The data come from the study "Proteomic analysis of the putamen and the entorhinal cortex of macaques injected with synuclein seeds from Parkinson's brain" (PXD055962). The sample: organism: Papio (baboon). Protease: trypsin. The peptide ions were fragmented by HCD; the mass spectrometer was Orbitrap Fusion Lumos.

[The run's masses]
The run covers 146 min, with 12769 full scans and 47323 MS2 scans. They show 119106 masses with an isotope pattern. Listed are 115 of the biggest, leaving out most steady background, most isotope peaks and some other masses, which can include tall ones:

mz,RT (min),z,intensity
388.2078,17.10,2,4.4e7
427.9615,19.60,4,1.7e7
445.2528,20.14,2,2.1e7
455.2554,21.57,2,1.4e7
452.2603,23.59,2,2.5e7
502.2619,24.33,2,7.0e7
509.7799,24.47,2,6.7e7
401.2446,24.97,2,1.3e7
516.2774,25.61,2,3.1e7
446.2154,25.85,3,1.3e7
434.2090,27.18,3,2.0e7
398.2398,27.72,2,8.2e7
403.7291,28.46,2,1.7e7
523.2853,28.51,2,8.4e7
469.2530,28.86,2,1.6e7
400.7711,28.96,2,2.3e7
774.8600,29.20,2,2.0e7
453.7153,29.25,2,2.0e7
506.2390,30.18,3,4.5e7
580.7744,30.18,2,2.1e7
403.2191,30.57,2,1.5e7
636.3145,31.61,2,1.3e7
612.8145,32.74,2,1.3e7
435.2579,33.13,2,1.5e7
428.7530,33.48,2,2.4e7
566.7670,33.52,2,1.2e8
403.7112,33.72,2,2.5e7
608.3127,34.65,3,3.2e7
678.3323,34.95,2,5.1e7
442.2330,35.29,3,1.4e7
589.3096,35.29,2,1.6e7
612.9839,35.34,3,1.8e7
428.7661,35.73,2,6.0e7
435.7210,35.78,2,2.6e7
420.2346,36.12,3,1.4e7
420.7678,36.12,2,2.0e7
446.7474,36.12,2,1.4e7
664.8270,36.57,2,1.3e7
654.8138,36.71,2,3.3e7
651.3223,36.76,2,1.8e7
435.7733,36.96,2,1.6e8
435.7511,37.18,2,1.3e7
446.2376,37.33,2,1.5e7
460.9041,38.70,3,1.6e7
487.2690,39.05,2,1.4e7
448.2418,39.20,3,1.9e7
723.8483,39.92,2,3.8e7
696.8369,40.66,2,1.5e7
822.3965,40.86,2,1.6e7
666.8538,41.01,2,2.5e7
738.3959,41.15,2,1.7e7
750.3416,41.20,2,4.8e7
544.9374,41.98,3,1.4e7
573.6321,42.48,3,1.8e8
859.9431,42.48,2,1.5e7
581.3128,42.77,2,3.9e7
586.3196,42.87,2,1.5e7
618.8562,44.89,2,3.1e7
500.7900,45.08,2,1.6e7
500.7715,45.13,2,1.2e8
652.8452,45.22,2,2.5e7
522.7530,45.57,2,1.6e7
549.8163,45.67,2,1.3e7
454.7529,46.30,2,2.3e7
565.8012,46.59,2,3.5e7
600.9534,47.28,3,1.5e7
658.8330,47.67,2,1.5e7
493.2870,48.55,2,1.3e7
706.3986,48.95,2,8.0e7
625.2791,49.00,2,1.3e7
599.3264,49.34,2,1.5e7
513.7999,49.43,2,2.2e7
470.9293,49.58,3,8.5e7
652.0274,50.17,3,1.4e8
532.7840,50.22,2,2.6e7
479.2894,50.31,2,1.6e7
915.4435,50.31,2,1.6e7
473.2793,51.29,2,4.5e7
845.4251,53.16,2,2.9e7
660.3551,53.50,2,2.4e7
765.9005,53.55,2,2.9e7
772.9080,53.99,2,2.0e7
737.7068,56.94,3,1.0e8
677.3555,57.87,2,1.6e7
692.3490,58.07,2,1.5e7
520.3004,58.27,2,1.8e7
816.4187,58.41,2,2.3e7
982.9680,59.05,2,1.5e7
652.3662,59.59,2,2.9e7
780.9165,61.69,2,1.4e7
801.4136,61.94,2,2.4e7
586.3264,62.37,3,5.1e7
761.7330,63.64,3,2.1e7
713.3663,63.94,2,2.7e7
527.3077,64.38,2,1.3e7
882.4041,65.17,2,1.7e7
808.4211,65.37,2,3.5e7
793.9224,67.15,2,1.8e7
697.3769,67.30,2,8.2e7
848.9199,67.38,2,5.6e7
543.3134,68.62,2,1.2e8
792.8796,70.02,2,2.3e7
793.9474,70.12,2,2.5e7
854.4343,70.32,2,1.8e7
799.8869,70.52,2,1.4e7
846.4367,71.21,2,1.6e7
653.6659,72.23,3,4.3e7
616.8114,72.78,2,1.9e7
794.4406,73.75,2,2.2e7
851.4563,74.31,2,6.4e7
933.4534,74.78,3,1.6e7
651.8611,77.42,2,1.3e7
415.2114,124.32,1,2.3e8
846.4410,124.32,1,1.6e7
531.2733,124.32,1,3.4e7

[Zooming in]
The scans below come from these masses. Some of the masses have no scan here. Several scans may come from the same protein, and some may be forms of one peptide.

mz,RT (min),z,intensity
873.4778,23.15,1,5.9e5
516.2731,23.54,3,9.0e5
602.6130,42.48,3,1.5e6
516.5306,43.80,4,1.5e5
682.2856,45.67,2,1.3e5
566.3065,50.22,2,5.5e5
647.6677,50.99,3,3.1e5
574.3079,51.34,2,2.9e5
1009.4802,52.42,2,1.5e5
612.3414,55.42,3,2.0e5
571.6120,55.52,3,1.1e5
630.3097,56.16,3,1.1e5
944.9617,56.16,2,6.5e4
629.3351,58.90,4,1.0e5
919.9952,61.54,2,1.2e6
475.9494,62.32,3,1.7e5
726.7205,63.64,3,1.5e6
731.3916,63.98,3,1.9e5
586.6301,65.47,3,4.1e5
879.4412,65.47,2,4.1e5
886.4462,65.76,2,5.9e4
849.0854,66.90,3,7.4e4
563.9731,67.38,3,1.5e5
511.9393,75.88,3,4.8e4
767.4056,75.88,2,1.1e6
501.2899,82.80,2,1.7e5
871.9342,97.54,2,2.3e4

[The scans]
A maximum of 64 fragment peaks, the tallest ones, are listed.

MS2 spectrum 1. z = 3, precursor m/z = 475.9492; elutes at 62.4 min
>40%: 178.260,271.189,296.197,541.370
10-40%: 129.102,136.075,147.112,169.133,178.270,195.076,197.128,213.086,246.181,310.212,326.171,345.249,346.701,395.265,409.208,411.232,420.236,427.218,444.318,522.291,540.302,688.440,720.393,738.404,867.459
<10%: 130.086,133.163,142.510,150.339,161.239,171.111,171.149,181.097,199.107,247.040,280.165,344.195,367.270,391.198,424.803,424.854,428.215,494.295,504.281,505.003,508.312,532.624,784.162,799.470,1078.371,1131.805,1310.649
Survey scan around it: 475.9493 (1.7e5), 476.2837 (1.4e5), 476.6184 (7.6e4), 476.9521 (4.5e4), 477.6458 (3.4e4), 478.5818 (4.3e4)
Fragment annotation: none
Top hit: no confident match

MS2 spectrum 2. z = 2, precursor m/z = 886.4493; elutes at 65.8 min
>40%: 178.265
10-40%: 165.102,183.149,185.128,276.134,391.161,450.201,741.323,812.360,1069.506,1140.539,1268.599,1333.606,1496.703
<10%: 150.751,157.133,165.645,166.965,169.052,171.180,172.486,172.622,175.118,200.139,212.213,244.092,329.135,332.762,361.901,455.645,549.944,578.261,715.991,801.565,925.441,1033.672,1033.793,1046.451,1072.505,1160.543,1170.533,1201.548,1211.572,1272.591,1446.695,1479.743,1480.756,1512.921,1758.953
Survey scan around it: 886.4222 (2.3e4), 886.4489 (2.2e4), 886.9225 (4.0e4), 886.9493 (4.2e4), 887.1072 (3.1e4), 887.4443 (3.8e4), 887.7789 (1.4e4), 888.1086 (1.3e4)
Fragment annotation: 450.201 (y(3)); 578.261 (y(4)); 741.323 (y(5)); 812.360 (y(6)); 925.441 (y(7)); 1072.505 (y(8)); 1201.548 (y(9)); 1272.591 (y(10)); 185.128 (b(2)); 157.133 (a(2))
Top hit: LALTTAEFLAYQC[+57.0215]E[+14.0157]K
Chance of being right: 0.85

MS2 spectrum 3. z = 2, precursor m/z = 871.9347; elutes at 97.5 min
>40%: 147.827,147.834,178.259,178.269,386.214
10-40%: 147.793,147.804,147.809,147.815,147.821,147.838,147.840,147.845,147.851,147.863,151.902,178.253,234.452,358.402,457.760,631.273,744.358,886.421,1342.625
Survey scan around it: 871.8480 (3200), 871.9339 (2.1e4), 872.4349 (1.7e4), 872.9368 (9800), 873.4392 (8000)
Fragment annotation: 386.214 (y(4)); 886.421 (y(8)); 631.273 (b(5)); 744.358 (b(6))
Top hit: [+42.0106]-AELQM[+15.9949]LLEEEIPGGR
Chance of being right: 0.90

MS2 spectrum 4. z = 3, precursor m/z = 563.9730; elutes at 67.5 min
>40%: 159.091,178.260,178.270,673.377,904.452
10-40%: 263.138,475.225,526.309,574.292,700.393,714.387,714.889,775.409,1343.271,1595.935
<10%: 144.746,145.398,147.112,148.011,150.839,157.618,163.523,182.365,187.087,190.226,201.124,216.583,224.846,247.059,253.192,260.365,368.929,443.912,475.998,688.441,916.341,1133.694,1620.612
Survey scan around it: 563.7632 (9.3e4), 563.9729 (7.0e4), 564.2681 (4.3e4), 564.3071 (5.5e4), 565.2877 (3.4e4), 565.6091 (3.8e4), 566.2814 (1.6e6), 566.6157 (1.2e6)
Fragment annotation: 263.138 (y(2)); 775.409 (y(6)); 904.452 (y(7)); 526.309 (b(5)); 673.377 (b(6)); 714.387 (b(12)²⁺); 574.292 (y(9)-NH3²⁺); 714.889 (b(12)²⁺ 13C)
Top hit: RLAGQFLEELRNPF
Chance of being right: 0.90

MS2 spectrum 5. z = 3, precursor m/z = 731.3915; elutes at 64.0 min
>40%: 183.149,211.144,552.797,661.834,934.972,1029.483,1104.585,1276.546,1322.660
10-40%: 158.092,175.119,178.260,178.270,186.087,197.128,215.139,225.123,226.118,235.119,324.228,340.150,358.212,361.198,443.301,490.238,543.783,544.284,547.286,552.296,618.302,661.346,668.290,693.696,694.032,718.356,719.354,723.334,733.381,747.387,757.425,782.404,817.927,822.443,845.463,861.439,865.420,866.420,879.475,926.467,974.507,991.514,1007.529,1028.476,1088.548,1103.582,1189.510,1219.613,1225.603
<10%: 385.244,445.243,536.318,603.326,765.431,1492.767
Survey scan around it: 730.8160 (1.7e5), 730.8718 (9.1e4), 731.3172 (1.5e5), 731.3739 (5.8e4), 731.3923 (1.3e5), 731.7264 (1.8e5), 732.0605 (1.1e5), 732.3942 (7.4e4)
Fragment annotation: 175.119 (y(1)); 661.346 (y(5)); 845.463 (y(7)); 974.507 (y(8)); 1088.548 (y(9)); 1225.603 (y(10)); 1322.660 (y(11)); 661.834 (y(11)²⁺); 1492.767 (y(13)); 782.404 (y(14)²⁺); 817.927 (y(15)²⁺); 861.439 (y(16)²⁺); 934.972 (y(17)²⁺); 991.514 (y(18)²⁺); 693.696 (y(19)³⁺); 211.144 (b(2)); 324.228 (b(3)); 757.425 (b(8)); 158.092 (y(1)-NH3); 926.467 (y(17)-NH3²⁺); 183.149 (a(2)); 235.119 (internal PH); 358.212 (internal PIF); 445.243 (internal PIFS); 694.032 (y(19)³⁺ 13C)
Top hit: IPIFSAAGLPHNEIAAQIC[+71.0371]R
Chance of being right: 0.70

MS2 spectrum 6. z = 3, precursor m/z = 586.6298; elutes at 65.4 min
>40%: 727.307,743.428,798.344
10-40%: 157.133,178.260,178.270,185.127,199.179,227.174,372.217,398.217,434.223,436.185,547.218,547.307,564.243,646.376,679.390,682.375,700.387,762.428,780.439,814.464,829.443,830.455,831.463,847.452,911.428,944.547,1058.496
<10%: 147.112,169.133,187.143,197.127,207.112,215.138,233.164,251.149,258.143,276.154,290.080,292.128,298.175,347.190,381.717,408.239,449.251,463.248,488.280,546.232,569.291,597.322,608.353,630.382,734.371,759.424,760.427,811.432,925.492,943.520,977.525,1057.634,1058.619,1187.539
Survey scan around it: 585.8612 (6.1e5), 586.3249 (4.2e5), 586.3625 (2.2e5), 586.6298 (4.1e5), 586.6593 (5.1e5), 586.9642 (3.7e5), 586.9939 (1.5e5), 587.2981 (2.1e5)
Relative to scan 2, the neutral mass is about 14.02 Da lighter. The peaks in common include that scan's b(2). Moved by the same mass: that scan's y(3) to 436.185, y(4) to 564.243, y(5) to 727.307, y(6) to 798.344, y(7) to 911.428.
Fragment annotation: 147.112 (y(1)); 276.154 (y(2)); 436.185 (y(3)); 564.243 (y(4)); 727.307 (y(5)); 798.344 (y(6)); 911.428 (y(7)); 1058.496 (y(8)); 1187.539 (y(9)); 185.127 (b(2)); 700.387 (b(7)); 847.452 (b(8)); 258.143 (y(2)-H2O); 546.232 (y(4)-H2O); 547.218 (y(4)-NH3); 682.375 (b(7)-H2O); 829.443 (b(8)-H2O); 157.133 (a(2))
Top hit: LALTTAEFLAYQC[+57.0215]EK
Chance of being right: 0.99
Apparently also in the isolation window: IHFPLATYAPVISAEK/3 at m/z 586.33, with 251.149 (b(2)); 347.190 (y(3)); 398.217 (b(3)); 434.223 (y(4)); 547.307 (y(5)); 608.353 (b(5)); 646.376 (y(6)); 679.390 (b(6)); 743.428 (y(7)); 780.439 (b(7)); 814.464 (y(8)); 977.525 (y(9))

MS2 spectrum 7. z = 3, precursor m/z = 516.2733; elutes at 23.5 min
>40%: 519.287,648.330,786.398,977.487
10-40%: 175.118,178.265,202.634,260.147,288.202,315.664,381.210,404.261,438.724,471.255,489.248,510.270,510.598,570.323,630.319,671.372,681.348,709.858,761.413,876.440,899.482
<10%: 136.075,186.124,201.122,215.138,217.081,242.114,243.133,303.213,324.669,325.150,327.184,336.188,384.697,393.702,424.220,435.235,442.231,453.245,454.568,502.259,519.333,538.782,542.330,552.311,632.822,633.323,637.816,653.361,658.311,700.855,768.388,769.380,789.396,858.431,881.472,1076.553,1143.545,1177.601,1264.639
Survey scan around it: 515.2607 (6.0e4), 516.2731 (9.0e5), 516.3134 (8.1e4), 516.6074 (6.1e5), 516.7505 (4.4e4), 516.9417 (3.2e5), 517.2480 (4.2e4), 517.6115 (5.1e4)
Fragment annotation: 175.118 (y(1)); 303.213 (y(2)); 404.261 (y(3)); 202.634 (y(3)²⁺); 519.287 (y(4)); 260.147 (y(4)²⁺); 648.330 (y(5)); 324.669 (y(5)²⁺); 761.413 (y(6)); 381.210 (y(6)²⁺); 876.440 (y(7)); 438.724 (y(7)²⁺); 977.487 (y(8)); 489.248 (y(8)²⁺); 1076.553 (y(9)); 538.782 (y(9)²⁺); 1177.601 (y(10)); 1264.639 (y(11)); 632.822 (y(11)²⁺); 681.348 (y(12)²⁺); 454.568 (y(12)³⁺); 709.858 (y(13)²⁺); 186.124 (b(2)); 471.255 (b(5)); 570.323 (b(6)); 671.372 (b(7)); 336.188 (b(7)²⁺); 786.398 (b(8)); 393.702 (b(8)²⁺); 899.482 (b(9)); 1143.545 (b(11)); 502.259 (y(4)-NH3); 630.319 (y(5)-H2O); 315.664 (y(5)-H2O²⁺); 858.431 (y(7)-H2O); 700.855 (y(13)-H2O²⁺); 453.245 (b(5)-H2O); 552.311 (b(6)-H2O); 653.361 (b(7)-H2O); 327.184 (b(7)-H2O²⁺); 768.388 (b(8)-H2O); 384.697 (b(8)-H2O²⁺); 881.472 (b(9)-H2O); 542.330 (a(6)); 510.270 (precursor-H2O³⁺); 510.598 (precursor-NH3³⁺); 201.122 (internal TV); 215.138 (internal LE-CO); 217.081 (internal TD); 242.114 (internal GPS); 243.133 (internal LE); 633.323 (y(11)²⁺ 13C)
Top hit: KGPSTVTDLEDTKR
Chance of being right: 0.99

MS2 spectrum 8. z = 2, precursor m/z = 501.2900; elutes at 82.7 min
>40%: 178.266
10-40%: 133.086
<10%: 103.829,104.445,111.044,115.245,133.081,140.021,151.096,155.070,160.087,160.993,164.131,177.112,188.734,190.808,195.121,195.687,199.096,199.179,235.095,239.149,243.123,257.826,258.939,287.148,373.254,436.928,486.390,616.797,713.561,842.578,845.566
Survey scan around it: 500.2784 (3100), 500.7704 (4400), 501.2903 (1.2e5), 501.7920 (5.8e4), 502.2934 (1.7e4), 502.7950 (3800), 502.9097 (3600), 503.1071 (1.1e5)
Fragment annotation: 373.254 (y(3))
Top hit: EEITRVVR
Chance of being right: 0.30
Not ruled out: EELTRVVR, 0.30

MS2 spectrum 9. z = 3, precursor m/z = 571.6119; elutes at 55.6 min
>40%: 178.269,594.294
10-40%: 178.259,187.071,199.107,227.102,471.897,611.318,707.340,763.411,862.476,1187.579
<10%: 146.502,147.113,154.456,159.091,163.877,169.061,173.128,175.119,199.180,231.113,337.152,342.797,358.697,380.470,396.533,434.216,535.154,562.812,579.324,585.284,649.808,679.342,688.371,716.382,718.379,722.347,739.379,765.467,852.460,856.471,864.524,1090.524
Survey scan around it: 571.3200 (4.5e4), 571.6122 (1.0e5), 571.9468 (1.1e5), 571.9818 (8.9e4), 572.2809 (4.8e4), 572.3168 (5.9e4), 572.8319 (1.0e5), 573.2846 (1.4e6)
Fragment annotation: 175.119 (y(1)); 579.324 (y(5)); 716.382 (y(6)); 358.697 (y(6)²⁺); 1090.524 (y(10)); 1187.579 (y(11)); 594.294 (y(11)²⁺); 707.340 (y(13)²⁺); 471.897 (y(13)³⁺); 187.071 (b(2)); 585.284 (y(11)-H2O²⁺); 649.808 (y(12)-H2O²⁺); 169.061 (b(2)-H2O)
Top hit: EGLPEPSDATHLFSGR
Chance of being right: 0.90

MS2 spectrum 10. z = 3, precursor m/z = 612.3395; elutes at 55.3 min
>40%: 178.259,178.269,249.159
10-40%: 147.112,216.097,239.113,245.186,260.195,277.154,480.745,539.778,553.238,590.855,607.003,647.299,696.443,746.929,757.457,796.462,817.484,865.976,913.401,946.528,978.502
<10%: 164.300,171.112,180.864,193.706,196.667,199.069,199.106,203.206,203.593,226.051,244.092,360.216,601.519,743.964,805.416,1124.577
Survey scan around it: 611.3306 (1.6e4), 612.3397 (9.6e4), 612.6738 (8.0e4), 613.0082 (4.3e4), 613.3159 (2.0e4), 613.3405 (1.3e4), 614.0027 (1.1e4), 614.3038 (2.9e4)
Fragment annotation: 147.112 (y(1)); 260.195 (y(2)); 757.457 (y(6)); 746.929 (y(12)²⁺); 796.462 (y(13)²⁺); 244.092 (b(2)); 539.778 (b(9)²⁺); 216.097 (a(2))
Top hit: NEVHLEIKDPTWIIK
Chance of being right: 0.90

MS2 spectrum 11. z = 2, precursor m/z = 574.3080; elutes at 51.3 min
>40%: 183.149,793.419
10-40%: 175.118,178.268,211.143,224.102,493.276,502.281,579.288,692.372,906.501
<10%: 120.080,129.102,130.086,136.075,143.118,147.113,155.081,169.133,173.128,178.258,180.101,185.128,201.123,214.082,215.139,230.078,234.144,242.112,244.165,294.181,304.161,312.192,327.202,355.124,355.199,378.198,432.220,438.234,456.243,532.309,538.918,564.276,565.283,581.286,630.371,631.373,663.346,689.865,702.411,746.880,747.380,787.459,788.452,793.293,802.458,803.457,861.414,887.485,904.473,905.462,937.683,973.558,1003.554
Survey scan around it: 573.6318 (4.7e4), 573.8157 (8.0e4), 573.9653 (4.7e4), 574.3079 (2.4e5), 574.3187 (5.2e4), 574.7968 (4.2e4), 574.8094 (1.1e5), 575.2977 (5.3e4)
Fragment annotation: 175.118 (y(1)); 304.161 (y(2)); 432.220 (y(3)); 579.288 (y(4)); 692.372 (y(5)); 793.419 (y(6)); 906.501 (y(7)); 1003.554 (y(8)); 502.281 (y(8)²⁺); 242.112 (b(2)); 355.199 (b(3)); 456.243 (b(4)); 493.276 (y(8)-H2O²⁺); 224.102 (b(2)-H2O); 438.234 (b(4)-H2O); 327.202 (a(3)); 183.149 (internal PI-CO); 211.143 (internal PI); 215.139 (internal IT); 294.181 (internal PIT-H2O); 312.192 (internal PIT); 120.080 (immonium F)
Top hit: [+57.0215]-SPITIFQER
Chance of being right: 0.90

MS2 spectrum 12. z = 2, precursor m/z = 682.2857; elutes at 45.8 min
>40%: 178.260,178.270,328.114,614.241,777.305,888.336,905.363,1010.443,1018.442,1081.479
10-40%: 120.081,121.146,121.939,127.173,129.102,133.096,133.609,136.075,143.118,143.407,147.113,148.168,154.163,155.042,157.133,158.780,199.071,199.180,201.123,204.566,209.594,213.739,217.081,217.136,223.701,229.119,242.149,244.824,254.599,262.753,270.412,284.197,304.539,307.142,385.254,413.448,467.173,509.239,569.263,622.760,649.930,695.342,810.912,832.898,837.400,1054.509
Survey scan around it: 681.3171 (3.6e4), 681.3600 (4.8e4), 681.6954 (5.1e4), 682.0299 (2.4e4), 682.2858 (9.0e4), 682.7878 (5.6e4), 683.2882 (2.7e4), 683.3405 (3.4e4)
Fragment annotation: 147.113 (y(1)); 307.142 (y(2)); 467.173 (y(3)); 614.241 (y(4)); 777.305 (y(5)); 905.363 (y(6)); 1018.442 (y(7)); 217.081 (b(2)); 129.102 (y(1)-H2O); 888.336 (y(6)-NH3); 199.071 (b(2)-H2O); 328.114 (b(3)-H2O); 120.081 (immonium F); 136.075 (immonium Y)
Top hit: ESELQYFC[+57.0215]C[+57.0215]K
Chance of being right: 0.99
Apparently also in the isolation window: GILAADESVGSM[+15.9949]AK/2 at m/z 682.84, with 284.197 (b(3)); 509.239 (y(5)); 695.342 (y(7)); 1010.443 (y(10)); 1081.479 (y(11))

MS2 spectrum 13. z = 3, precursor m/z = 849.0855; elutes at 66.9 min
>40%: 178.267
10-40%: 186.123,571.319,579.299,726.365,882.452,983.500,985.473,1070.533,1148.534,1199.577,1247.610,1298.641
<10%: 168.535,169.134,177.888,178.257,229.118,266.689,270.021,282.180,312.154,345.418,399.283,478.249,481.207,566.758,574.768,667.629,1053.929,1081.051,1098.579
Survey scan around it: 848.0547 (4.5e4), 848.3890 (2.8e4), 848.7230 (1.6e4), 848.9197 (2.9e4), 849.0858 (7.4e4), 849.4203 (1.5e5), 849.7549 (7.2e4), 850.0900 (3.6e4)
Fragment annotation: 478.249 (y(4)); 579.299 (y(5)); 726.365 (y(6)); 882.452 (y(8)); 983.500 (y(9)); 1070.533 (y(10)); 1199.577 (y(11)); 1298.641 (y(12)); 985.473 (b(9)); 1148.534 (b(10)); 574.768 (b(10)²⁺); 1247.610 (b(11)); 282.180 (b(2)-NH3); 229.118 (internal VE)
Top hit: IK[+57.0215]WGDAGAEYVVESTGVFTTTEK
Chance of being right: 0.25
Not ruled out: [+57.0215]-IKWGDAGAEYVVESTGVFTTTEK, 0.10

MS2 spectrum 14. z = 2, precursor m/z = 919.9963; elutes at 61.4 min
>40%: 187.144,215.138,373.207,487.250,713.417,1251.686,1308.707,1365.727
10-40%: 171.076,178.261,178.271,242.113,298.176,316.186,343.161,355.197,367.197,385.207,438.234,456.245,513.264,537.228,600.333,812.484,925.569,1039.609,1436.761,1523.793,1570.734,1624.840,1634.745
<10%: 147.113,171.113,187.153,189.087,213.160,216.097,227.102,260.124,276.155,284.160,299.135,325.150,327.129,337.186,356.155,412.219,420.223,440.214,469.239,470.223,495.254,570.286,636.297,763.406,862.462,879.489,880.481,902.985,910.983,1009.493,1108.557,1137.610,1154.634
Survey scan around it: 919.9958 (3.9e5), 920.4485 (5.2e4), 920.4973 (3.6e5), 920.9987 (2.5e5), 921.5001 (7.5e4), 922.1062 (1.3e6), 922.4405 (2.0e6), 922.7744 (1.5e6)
Fragment annotation: 147.113 (y(1)); 276.155 (y(2)); 373.207 (y(3)); 487.250 (y(4)); 600.333 (y(5)); 713.417 (y(6)); 812.484 (y(7)); 925.569 (y(8)); 1039.609 (y(9)); 1154.634 (y(10)); 1251.686 (y(11)); 1308.707 (y(12)); 1365.727 (y(13)); 1436.761 (y(14)); 1523.793 (y(15)); 1624.840 (y(16)); 215.138 (b(2)); 316.186 (b(3)); 355.197 (y(3)-H2O); 469.239 (y(4)-H2O); 470.223 (y(4)-NH3); 1137.610 (y(10)-NH3); 298.176 (b(3)-H2O); 385.207 (b(4)-H2O); 456.245 (b(5)-H2O); 513.264 (b(6)-H2O); 570.286 (b(7)-H2O); 1009.493 (b(11)-H2O); 1108.557 (b(12)-H2O); 187.144 (a(2)); 910.983 (precursor-H2O²⁺); 171.076 (internal TS-H2O); 189.087 (internal TS); 213.160 (internal LV); 216.097 (internal SAG); 227.102 (internal PE); 242.113 (internal TSA-H2O); 260.124 (internal TSA); 327.129 (internal PDN); 343.161 (internal DNL); 440.214 (internal PDNL)
Top hit: TLTSAGGPDNLVLLNPEK
Chance of being right: 0.99

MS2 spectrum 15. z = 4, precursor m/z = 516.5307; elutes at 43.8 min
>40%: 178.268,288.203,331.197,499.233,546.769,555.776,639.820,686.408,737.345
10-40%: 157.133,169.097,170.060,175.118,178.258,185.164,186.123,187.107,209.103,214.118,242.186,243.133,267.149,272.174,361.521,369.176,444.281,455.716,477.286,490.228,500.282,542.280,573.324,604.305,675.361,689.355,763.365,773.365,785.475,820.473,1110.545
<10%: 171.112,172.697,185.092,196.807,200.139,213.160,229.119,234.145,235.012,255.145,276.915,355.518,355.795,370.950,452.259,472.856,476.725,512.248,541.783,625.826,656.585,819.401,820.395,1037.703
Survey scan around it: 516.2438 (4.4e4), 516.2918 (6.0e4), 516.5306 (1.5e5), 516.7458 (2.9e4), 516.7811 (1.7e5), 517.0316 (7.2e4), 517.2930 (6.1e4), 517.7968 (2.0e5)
Fragment annotation: 234.145 (y(2)); 331.197 (y(3)); 444.281 (y(4)); 573.324 (y(5)); 686.408 (y(6)); 785.475 (y(7)); 477.286 (y(9)²⁺); 209.103 (b(2)); 773.365 (b(7)); 455.716 (b(8)²⁺); 499.233 (b(9)²⁺); 1110.545 (b(10)); 555.776 (b(10)²⁺); 604.305 (b(11)²⁺); 639.820 (b(12)²⁺); 689.355 (b(13)²⁺); 490.228 (b(9)-H2O²⁺); 546.769 (b(10)-H2O²⁺); 169.097 (internal PA); 171.112 (internal AV); 185.092 (internal PS); 185.164 (internal VL-CO); 213.160 (internal VL); 229.119 (internal LD); 243.133 (internal LE)
Top hit: HALDAHQHSIPAVLEIPSK
Chance of being right: 0.99

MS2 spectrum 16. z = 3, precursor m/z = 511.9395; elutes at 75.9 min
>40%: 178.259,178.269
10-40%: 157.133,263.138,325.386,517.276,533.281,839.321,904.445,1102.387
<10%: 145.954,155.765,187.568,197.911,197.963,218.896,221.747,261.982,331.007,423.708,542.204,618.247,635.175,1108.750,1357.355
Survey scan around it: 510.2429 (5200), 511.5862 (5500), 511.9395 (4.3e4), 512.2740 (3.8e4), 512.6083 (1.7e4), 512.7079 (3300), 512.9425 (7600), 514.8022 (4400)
Relative to scan 4, this peptide measures about 156.10 Da lighter. Shared peaks include scan 4's y(2) and y(7). Shifted by that mass: that scan's b(6) to 517.276 (b(5) here).
Fragment annotation: 263.138 (y(2)); 533.281 (y(4)); 904.445 (y(7)); 517.276 (b(5)); 157.133 (a(2))
Top hit: LAGQFLEELRNPF
Chance of being right: 0.90

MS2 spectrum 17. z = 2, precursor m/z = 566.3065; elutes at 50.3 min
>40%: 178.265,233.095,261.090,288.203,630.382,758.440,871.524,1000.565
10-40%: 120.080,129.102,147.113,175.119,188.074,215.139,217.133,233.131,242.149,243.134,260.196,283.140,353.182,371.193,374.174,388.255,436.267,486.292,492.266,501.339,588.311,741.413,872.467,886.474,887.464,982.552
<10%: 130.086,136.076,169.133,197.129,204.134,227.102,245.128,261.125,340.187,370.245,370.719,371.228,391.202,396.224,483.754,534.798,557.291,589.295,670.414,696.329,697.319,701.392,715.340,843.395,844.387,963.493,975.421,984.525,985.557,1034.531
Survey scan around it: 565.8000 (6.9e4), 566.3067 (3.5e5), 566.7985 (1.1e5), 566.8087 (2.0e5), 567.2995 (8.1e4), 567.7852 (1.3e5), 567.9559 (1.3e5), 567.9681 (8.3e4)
Fragment annotation: 147.113 (y(1)); 260.196 (y(2)); 388.255 (y(3)); 501.339 (y(4)); 630.382 (y(5)); 758.440 (y(6)); 871.524 (y(7)); 436.267 (y(7)²⁺); 1000.565 (y(8)); 261.090 (b(2)); 374.174 (b(3)); 129.102 (y(1)-H2O); 130.086 (y(1)-NH3); 370.245 (y(3)-H2O); 371.228 (y(3)-NH3); 741.413 (y(6)-NH3); 370.719 (y(6)-H2O²⁺); 982.552 (y(8)-H2O); 233.095 (a(2)); 215.139 (internal EI-CO); 242.149 (internal IQ); 243.134 (internal EI); 353.182 (internal EIQ-H2O); 371.193 (internal EIQ)
Top hit: MEIQEIQLK
Chance of being right: 0.40
Not ruled out: MELQEIQLK, 0.40; MEIQELQLK, 0.15
Apparently also in the isolation window: M[+15.9949]ISDAIPELK/2 at m/z 566.80, with 261.125 (b(2)); 486.292 (y(4)); 670.414 (y(6)); 872.467 (y(8)); 985.557 (y(9))

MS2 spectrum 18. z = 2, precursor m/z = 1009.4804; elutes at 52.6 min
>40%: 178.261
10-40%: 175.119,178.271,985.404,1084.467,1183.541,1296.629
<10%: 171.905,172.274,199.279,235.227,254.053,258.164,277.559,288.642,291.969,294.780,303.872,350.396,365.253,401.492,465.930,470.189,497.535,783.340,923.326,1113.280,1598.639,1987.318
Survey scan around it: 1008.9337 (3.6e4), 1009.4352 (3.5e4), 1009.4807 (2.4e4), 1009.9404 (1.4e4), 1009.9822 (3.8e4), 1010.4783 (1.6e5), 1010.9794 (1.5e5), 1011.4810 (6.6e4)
Fragment annotation: none
Top hit: not identified

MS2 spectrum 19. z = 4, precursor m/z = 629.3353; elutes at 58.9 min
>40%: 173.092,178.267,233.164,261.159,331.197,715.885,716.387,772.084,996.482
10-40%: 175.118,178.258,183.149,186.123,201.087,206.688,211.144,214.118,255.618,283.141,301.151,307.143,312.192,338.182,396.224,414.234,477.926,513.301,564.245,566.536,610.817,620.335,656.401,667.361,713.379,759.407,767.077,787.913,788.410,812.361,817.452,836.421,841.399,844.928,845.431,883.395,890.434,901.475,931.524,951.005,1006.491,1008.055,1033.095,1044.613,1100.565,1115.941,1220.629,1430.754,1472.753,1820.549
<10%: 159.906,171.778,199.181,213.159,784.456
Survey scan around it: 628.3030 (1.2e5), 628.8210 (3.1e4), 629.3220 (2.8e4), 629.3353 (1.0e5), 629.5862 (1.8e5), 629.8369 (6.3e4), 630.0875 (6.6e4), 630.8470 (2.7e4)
Fragment annotation: 331.197 (y(3)); 1006.491 (y(8)); 1220.629 (y(10)); 610.817 (y(10)²⁺); 667.361 (y(11)²⁺); 1430.754 (y(12)); 715.885 (y(12)²⁺); 759.407 (y(13)²⁺); 787.913 (y(14)²⁺); 844.928 (y(15)²⁺); 901.475 (y(16)²⁺); 951.005 (y(17)²⁺); 772.084 (y(21)³⁺); 201.087 (b(2)); 713.379 (b(7)); 836.421 (y(15)-NH3²⁺); 173.092 (a(2)); 301.151 (internal N[+0.9840]GK); 312.192 (internal PIT); 414.234 (internal N[+0.9840]GKL); 716.387 (y(12)²⁺ 13C); 788.410 (y(14)²⁺ 13C); 845.431 (y(15)²⁺ 13C)
Top hit: AEN[+0.9840]GKLVINGSPITIFQERDPSK
Chance of being right: 0.90

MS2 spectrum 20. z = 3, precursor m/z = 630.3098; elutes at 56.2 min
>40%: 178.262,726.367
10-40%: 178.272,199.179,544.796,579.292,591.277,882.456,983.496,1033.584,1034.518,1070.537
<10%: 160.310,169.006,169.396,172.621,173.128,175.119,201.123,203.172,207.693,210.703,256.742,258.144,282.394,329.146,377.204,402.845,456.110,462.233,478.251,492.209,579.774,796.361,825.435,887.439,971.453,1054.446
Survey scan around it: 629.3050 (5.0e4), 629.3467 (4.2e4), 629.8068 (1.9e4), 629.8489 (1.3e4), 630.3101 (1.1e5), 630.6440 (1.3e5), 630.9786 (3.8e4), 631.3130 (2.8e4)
Fragment annotation: 377.204 (y(3)); 478.251 (y(4)); 726.367 (y(6)); 825.435 (y(7)); 882.456 (y(8)); 983.496 (y(9)); 1070.537 (y(10)); 329.146 (b(4)); 492.209 (b(5)); 591.277 (b(6)); 258.144 (y(2)-H2O)
Top hit: AGAEYVVESTGVFTTTEK
Chance of being right: 0.99

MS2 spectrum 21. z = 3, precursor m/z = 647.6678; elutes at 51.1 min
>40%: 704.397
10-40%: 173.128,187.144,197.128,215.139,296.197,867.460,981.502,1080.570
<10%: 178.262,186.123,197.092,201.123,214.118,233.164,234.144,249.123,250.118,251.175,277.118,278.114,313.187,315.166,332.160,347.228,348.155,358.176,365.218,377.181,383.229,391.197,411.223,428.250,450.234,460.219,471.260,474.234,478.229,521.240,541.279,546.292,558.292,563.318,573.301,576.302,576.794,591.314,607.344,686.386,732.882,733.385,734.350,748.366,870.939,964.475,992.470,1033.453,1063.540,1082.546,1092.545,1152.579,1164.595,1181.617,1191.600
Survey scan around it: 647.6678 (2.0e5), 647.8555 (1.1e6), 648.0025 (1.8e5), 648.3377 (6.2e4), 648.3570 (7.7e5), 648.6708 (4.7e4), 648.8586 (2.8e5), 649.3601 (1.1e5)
Fragment annotation: 541.279 (y(9)²⁺); 1152.579 (y(10)); 576.794 (y(10)²⁺); 732.882 (y(13)²⁺); 870.939 (y(15)²⁺); 201.123 (b(2)); 1063.540 (y(9)-H2O); 173.128 (a(2)); 733.385 (y(13)²⁺ 13C)
Top hit: TVFEALQAPAC[+57.0215]HE[+14.0157]NLVK
Chance of being right: 0.30

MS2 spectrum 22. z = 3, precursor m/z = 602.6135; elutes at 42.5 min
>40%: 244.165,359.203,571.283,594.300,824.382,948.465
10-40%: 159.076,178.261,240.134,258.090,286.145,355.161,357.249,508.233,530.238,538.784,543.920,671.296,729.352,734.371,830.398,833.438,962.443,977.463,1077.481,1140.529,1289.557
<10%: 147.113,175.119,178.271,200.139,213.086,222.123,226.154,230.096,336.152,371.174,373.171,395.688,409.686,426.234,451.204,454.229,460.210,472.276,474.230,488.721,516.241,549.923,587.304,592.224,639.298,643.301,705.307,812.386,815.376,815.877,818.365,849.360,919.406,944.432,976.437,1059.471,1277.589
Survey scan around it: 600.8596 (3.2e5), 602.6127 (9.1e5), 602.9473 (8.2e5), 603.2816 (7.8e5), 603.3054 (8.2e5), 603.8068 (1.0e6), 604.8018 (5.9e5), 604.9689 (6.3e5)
Fragment annotation: 175.119 (y(1)); 359.203 (y(3)); 474.230 (y(4)); 571.283 (y(5)); 286.145 (y(5)²⁺); 729.352 (y(7)); 830.398 (y(8)); 977.463 (y(9)); 1140.529 (y(10)); 1277.589 (y(11)); 639.298 (y(11)²⁺); 824.382 (y(14)²⁺); 549.923 (y(14)³⁺); 159.076 (b(2)); 976.437 (b(8)); 488.721 (b(8)²⁺); 1077.481 (b(9)); 812.386 (y(8)-H2O); 815.376 (y(14)-H2O²⁺); 1059.471 (b(9)-H2O); 530.238 (b(9)-H2O²⁺); 213.086 (internal PD); 230.096 (internal PC[+57.0215]-CO); 258.090 (internal PC[+57.0215]); 371.174 (internal PC[+57.0215]I); 508.233 (internal PC[+57.0215]IH); 671.296 (internal PC[+57.0215]IHY); 818.365 (internal PC[+57.0215]IHYF); 815.877 (y(14)-H2O²⁺ 13C)
Top hit: SAPC[+57.0215]IHYFTGTPDPSR
Chance of being right: 0.99

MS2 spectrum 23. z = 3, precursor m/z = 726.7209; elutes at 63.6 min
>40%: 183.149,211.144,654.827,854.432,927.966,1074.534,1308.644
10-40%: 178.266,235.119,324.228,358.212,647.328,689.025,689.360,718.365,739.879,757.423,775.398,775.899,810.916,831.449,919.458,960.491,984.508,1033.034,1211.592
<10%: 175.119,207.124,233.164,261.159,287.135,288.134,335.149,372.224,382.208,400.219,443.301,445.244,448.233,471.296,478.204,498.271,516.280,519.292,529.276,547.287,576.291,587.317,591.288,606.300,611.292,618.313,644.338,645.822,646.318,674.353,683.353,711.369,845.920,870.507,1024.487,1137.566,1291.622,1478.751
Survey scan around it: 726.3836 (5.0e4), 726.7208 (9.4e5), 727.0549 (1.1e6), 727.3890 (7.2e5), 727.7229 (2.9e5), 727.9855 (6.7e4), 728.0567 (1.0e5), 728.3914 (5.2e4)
Fragment annotation: 175.119 (y(1)); 335.149 (y(2)); 448.233 (y(3)); 576.291 (y(4)); 647.328 (y(5)); 718.365 (y(6)); 831.449 (y(7)); 960.491 (y(8)); 1074.534 (y(9)); 1211.592 (y(10)); 606.300 (y(10)²⁺); 1308.644 (y(11)); 654.827 (y(11)²⁺); 711.369 (y(12)²⁺); 1478.751 (y(13)); 739.879 (y(13)²⁺); 775.398 (y(14)²⁺); 810.916 (y(15)²⁺); 854.432 (y(16)²⁺); 927.966 (y(17)²⁺); 984.508 (y(18)²⁺); 1033.034 (y(19)²⁺); 689.025 (y(19)³⁺); 211.144 (b(2)); 324.228 (b(3)); 471.296 (b(4)); 757.423 (b(8)); 870.507 (b(9)); 674.353 (b(13)²⁺); 1291.622 (y(11)-NH3); 645.822 (y(11)-H2O²⁺); 646.318 (y(11)-NH3²⁺); 845.920 (y(16)-NH3²⁺); 919.458 (y(17)-NH3²⁺); 183.149 (a(2)); 443.301 (a(4)); 207.124 (internal PH-CO); 233.164 (internal IF-CO); 235.119 (internal PH); 261.159 (internal IF); 287.135 (internal SAAG); 358.212 (internal PIF); 445.244 (internal PIFS); 478.204 (internal PHNE); 516.280 (internal PIFSA); 587.317 (internal PIFSAA); 591.288 (internal PHNEI); 689.360 (y(19)³⁺ 13C); 775.899 (y(14)²⁺ 13C)
Top hit: IPIFSAAGLPHNEIAAQIC[+57.0215]R
Chance of being right: 0.99

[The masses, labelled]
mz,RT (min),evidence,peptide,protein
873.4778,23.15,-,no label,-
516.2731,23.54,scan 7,KGPSTVTDLEDTKR,AP2A2
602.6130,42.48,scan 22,SAPC[+57.0215]IHYFTGTPDPSR,Secernin 1 (A0A096MSI2)
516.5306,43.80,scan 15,HALDAHQHSIPAVLEIPSK,ATP6V1F
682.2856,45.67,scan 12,ESELQYFC[+57.0215]C[+57.0215]K,CD59
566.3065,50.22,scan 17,MEIQEIQLK (I or L uncertain),Tropomyosin 3 (A0A2I3NB83)
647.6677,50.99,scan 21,TVFEALQAPAC[+57.0215]HE[+14.0157]NLVK (only a guess),"AP2A2, if the peptide is right"
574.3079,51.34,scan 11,[+57.0215]-SPITIFQER,Glyceraldehyde-3-phosphate dehydrogenase (A0A096NGN6)
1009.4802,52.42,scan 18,no label,-
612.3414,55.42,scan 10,NEVHLEIKDPTWIIK,NRCAM
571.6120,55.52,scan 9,EGLPEPSDATHLFSGR,ADAM11
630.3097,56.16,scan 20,AGAEYVVESTGVFTTTEK,Glyceraldehyde-3-phosphate dehydrogenase (A0A096NGN6)
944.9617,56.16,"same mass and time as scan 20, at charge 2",AGAEYVVESTGVFTTTEK,Glyceraldehyde-3-phosphate dehydrogenase (A0A096NGN6)
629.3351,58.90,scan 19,AEN[+0.9840]GKLVINGSPITIFQERDPSK,Glyceraldehyde-3-phosphate dehydrogenase (A0A096NGN6)
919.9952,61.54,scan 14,TLTSAGGPDNLVLLNPEK,ADD1
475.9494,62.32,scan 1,no label,-
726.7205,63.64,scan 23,IPIFSAAGLPHNEIAAQIC[+57.0215]R,ATP6V1B2
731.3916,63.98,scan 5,IPIFSAAGLPHNEIAAQIC[+71.0371]R (uncertain),"ATP6V1B2, if the peptide is right"
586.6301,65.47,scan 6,LALTTAEFLAYQC[+57.0215]EK,ATP6V1B2
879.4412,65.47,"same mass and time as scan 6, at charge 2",LALTTAEFLAYQC[+57.0215]EK,ATP6V1B2
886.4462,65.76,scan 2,LALTTAEFLAYQC[+57.0215]E[+14.0157]K,ATP6V1B2
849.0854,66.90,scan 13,IK[+57.0215]WGDAGAEYVVESTGVFTTTEK (only a guess),"Glyceraldehyde-3-phosphate dehydrogenase (A0A096NGN6), if the peptide is right"
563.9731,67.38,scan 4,RLAGQFLEELRNPF,MOG
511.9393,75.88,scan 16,LAGQFLEELRNPF,MOG
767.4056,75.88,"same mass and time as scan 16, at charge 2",LAGQFLEELRNPF,MOG
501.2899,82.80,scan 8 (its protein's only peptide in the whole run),EEITRVVR (only a guess),"SLFN5, if the peptide is right (rests on one peptide)"
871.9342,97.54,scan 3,[+42.0106]-AELQM[+15.9949]LLEEEIPGGR,ABI2

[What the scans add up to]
- Scans 2, 6 and 23: 2 peptides of V-type proton ATPase subunit B, brain isoform (ATP6V1B2, A0A096MY74, Papio anubis). These scans cover residues 310-329 and 398-412 of its 632 residues. Scan 5 may belong here too.
- Scans 4 and 16: 2 peptides of Myelin-oligodendrocyte glycoprotein (MOG, A0A2I3NFI8, Papio anubis). These scans cover residues 234-247 of its 247 residues.
- Scans 11, 19 and 20: 3 peptides of Glyceraldehyde-3-phosphate dehydrogenase (A0A096NGN6, Papio anubis). These scans cover residues 62-84 and 90-107 of its 335 residues. Scan 13 may belong here too.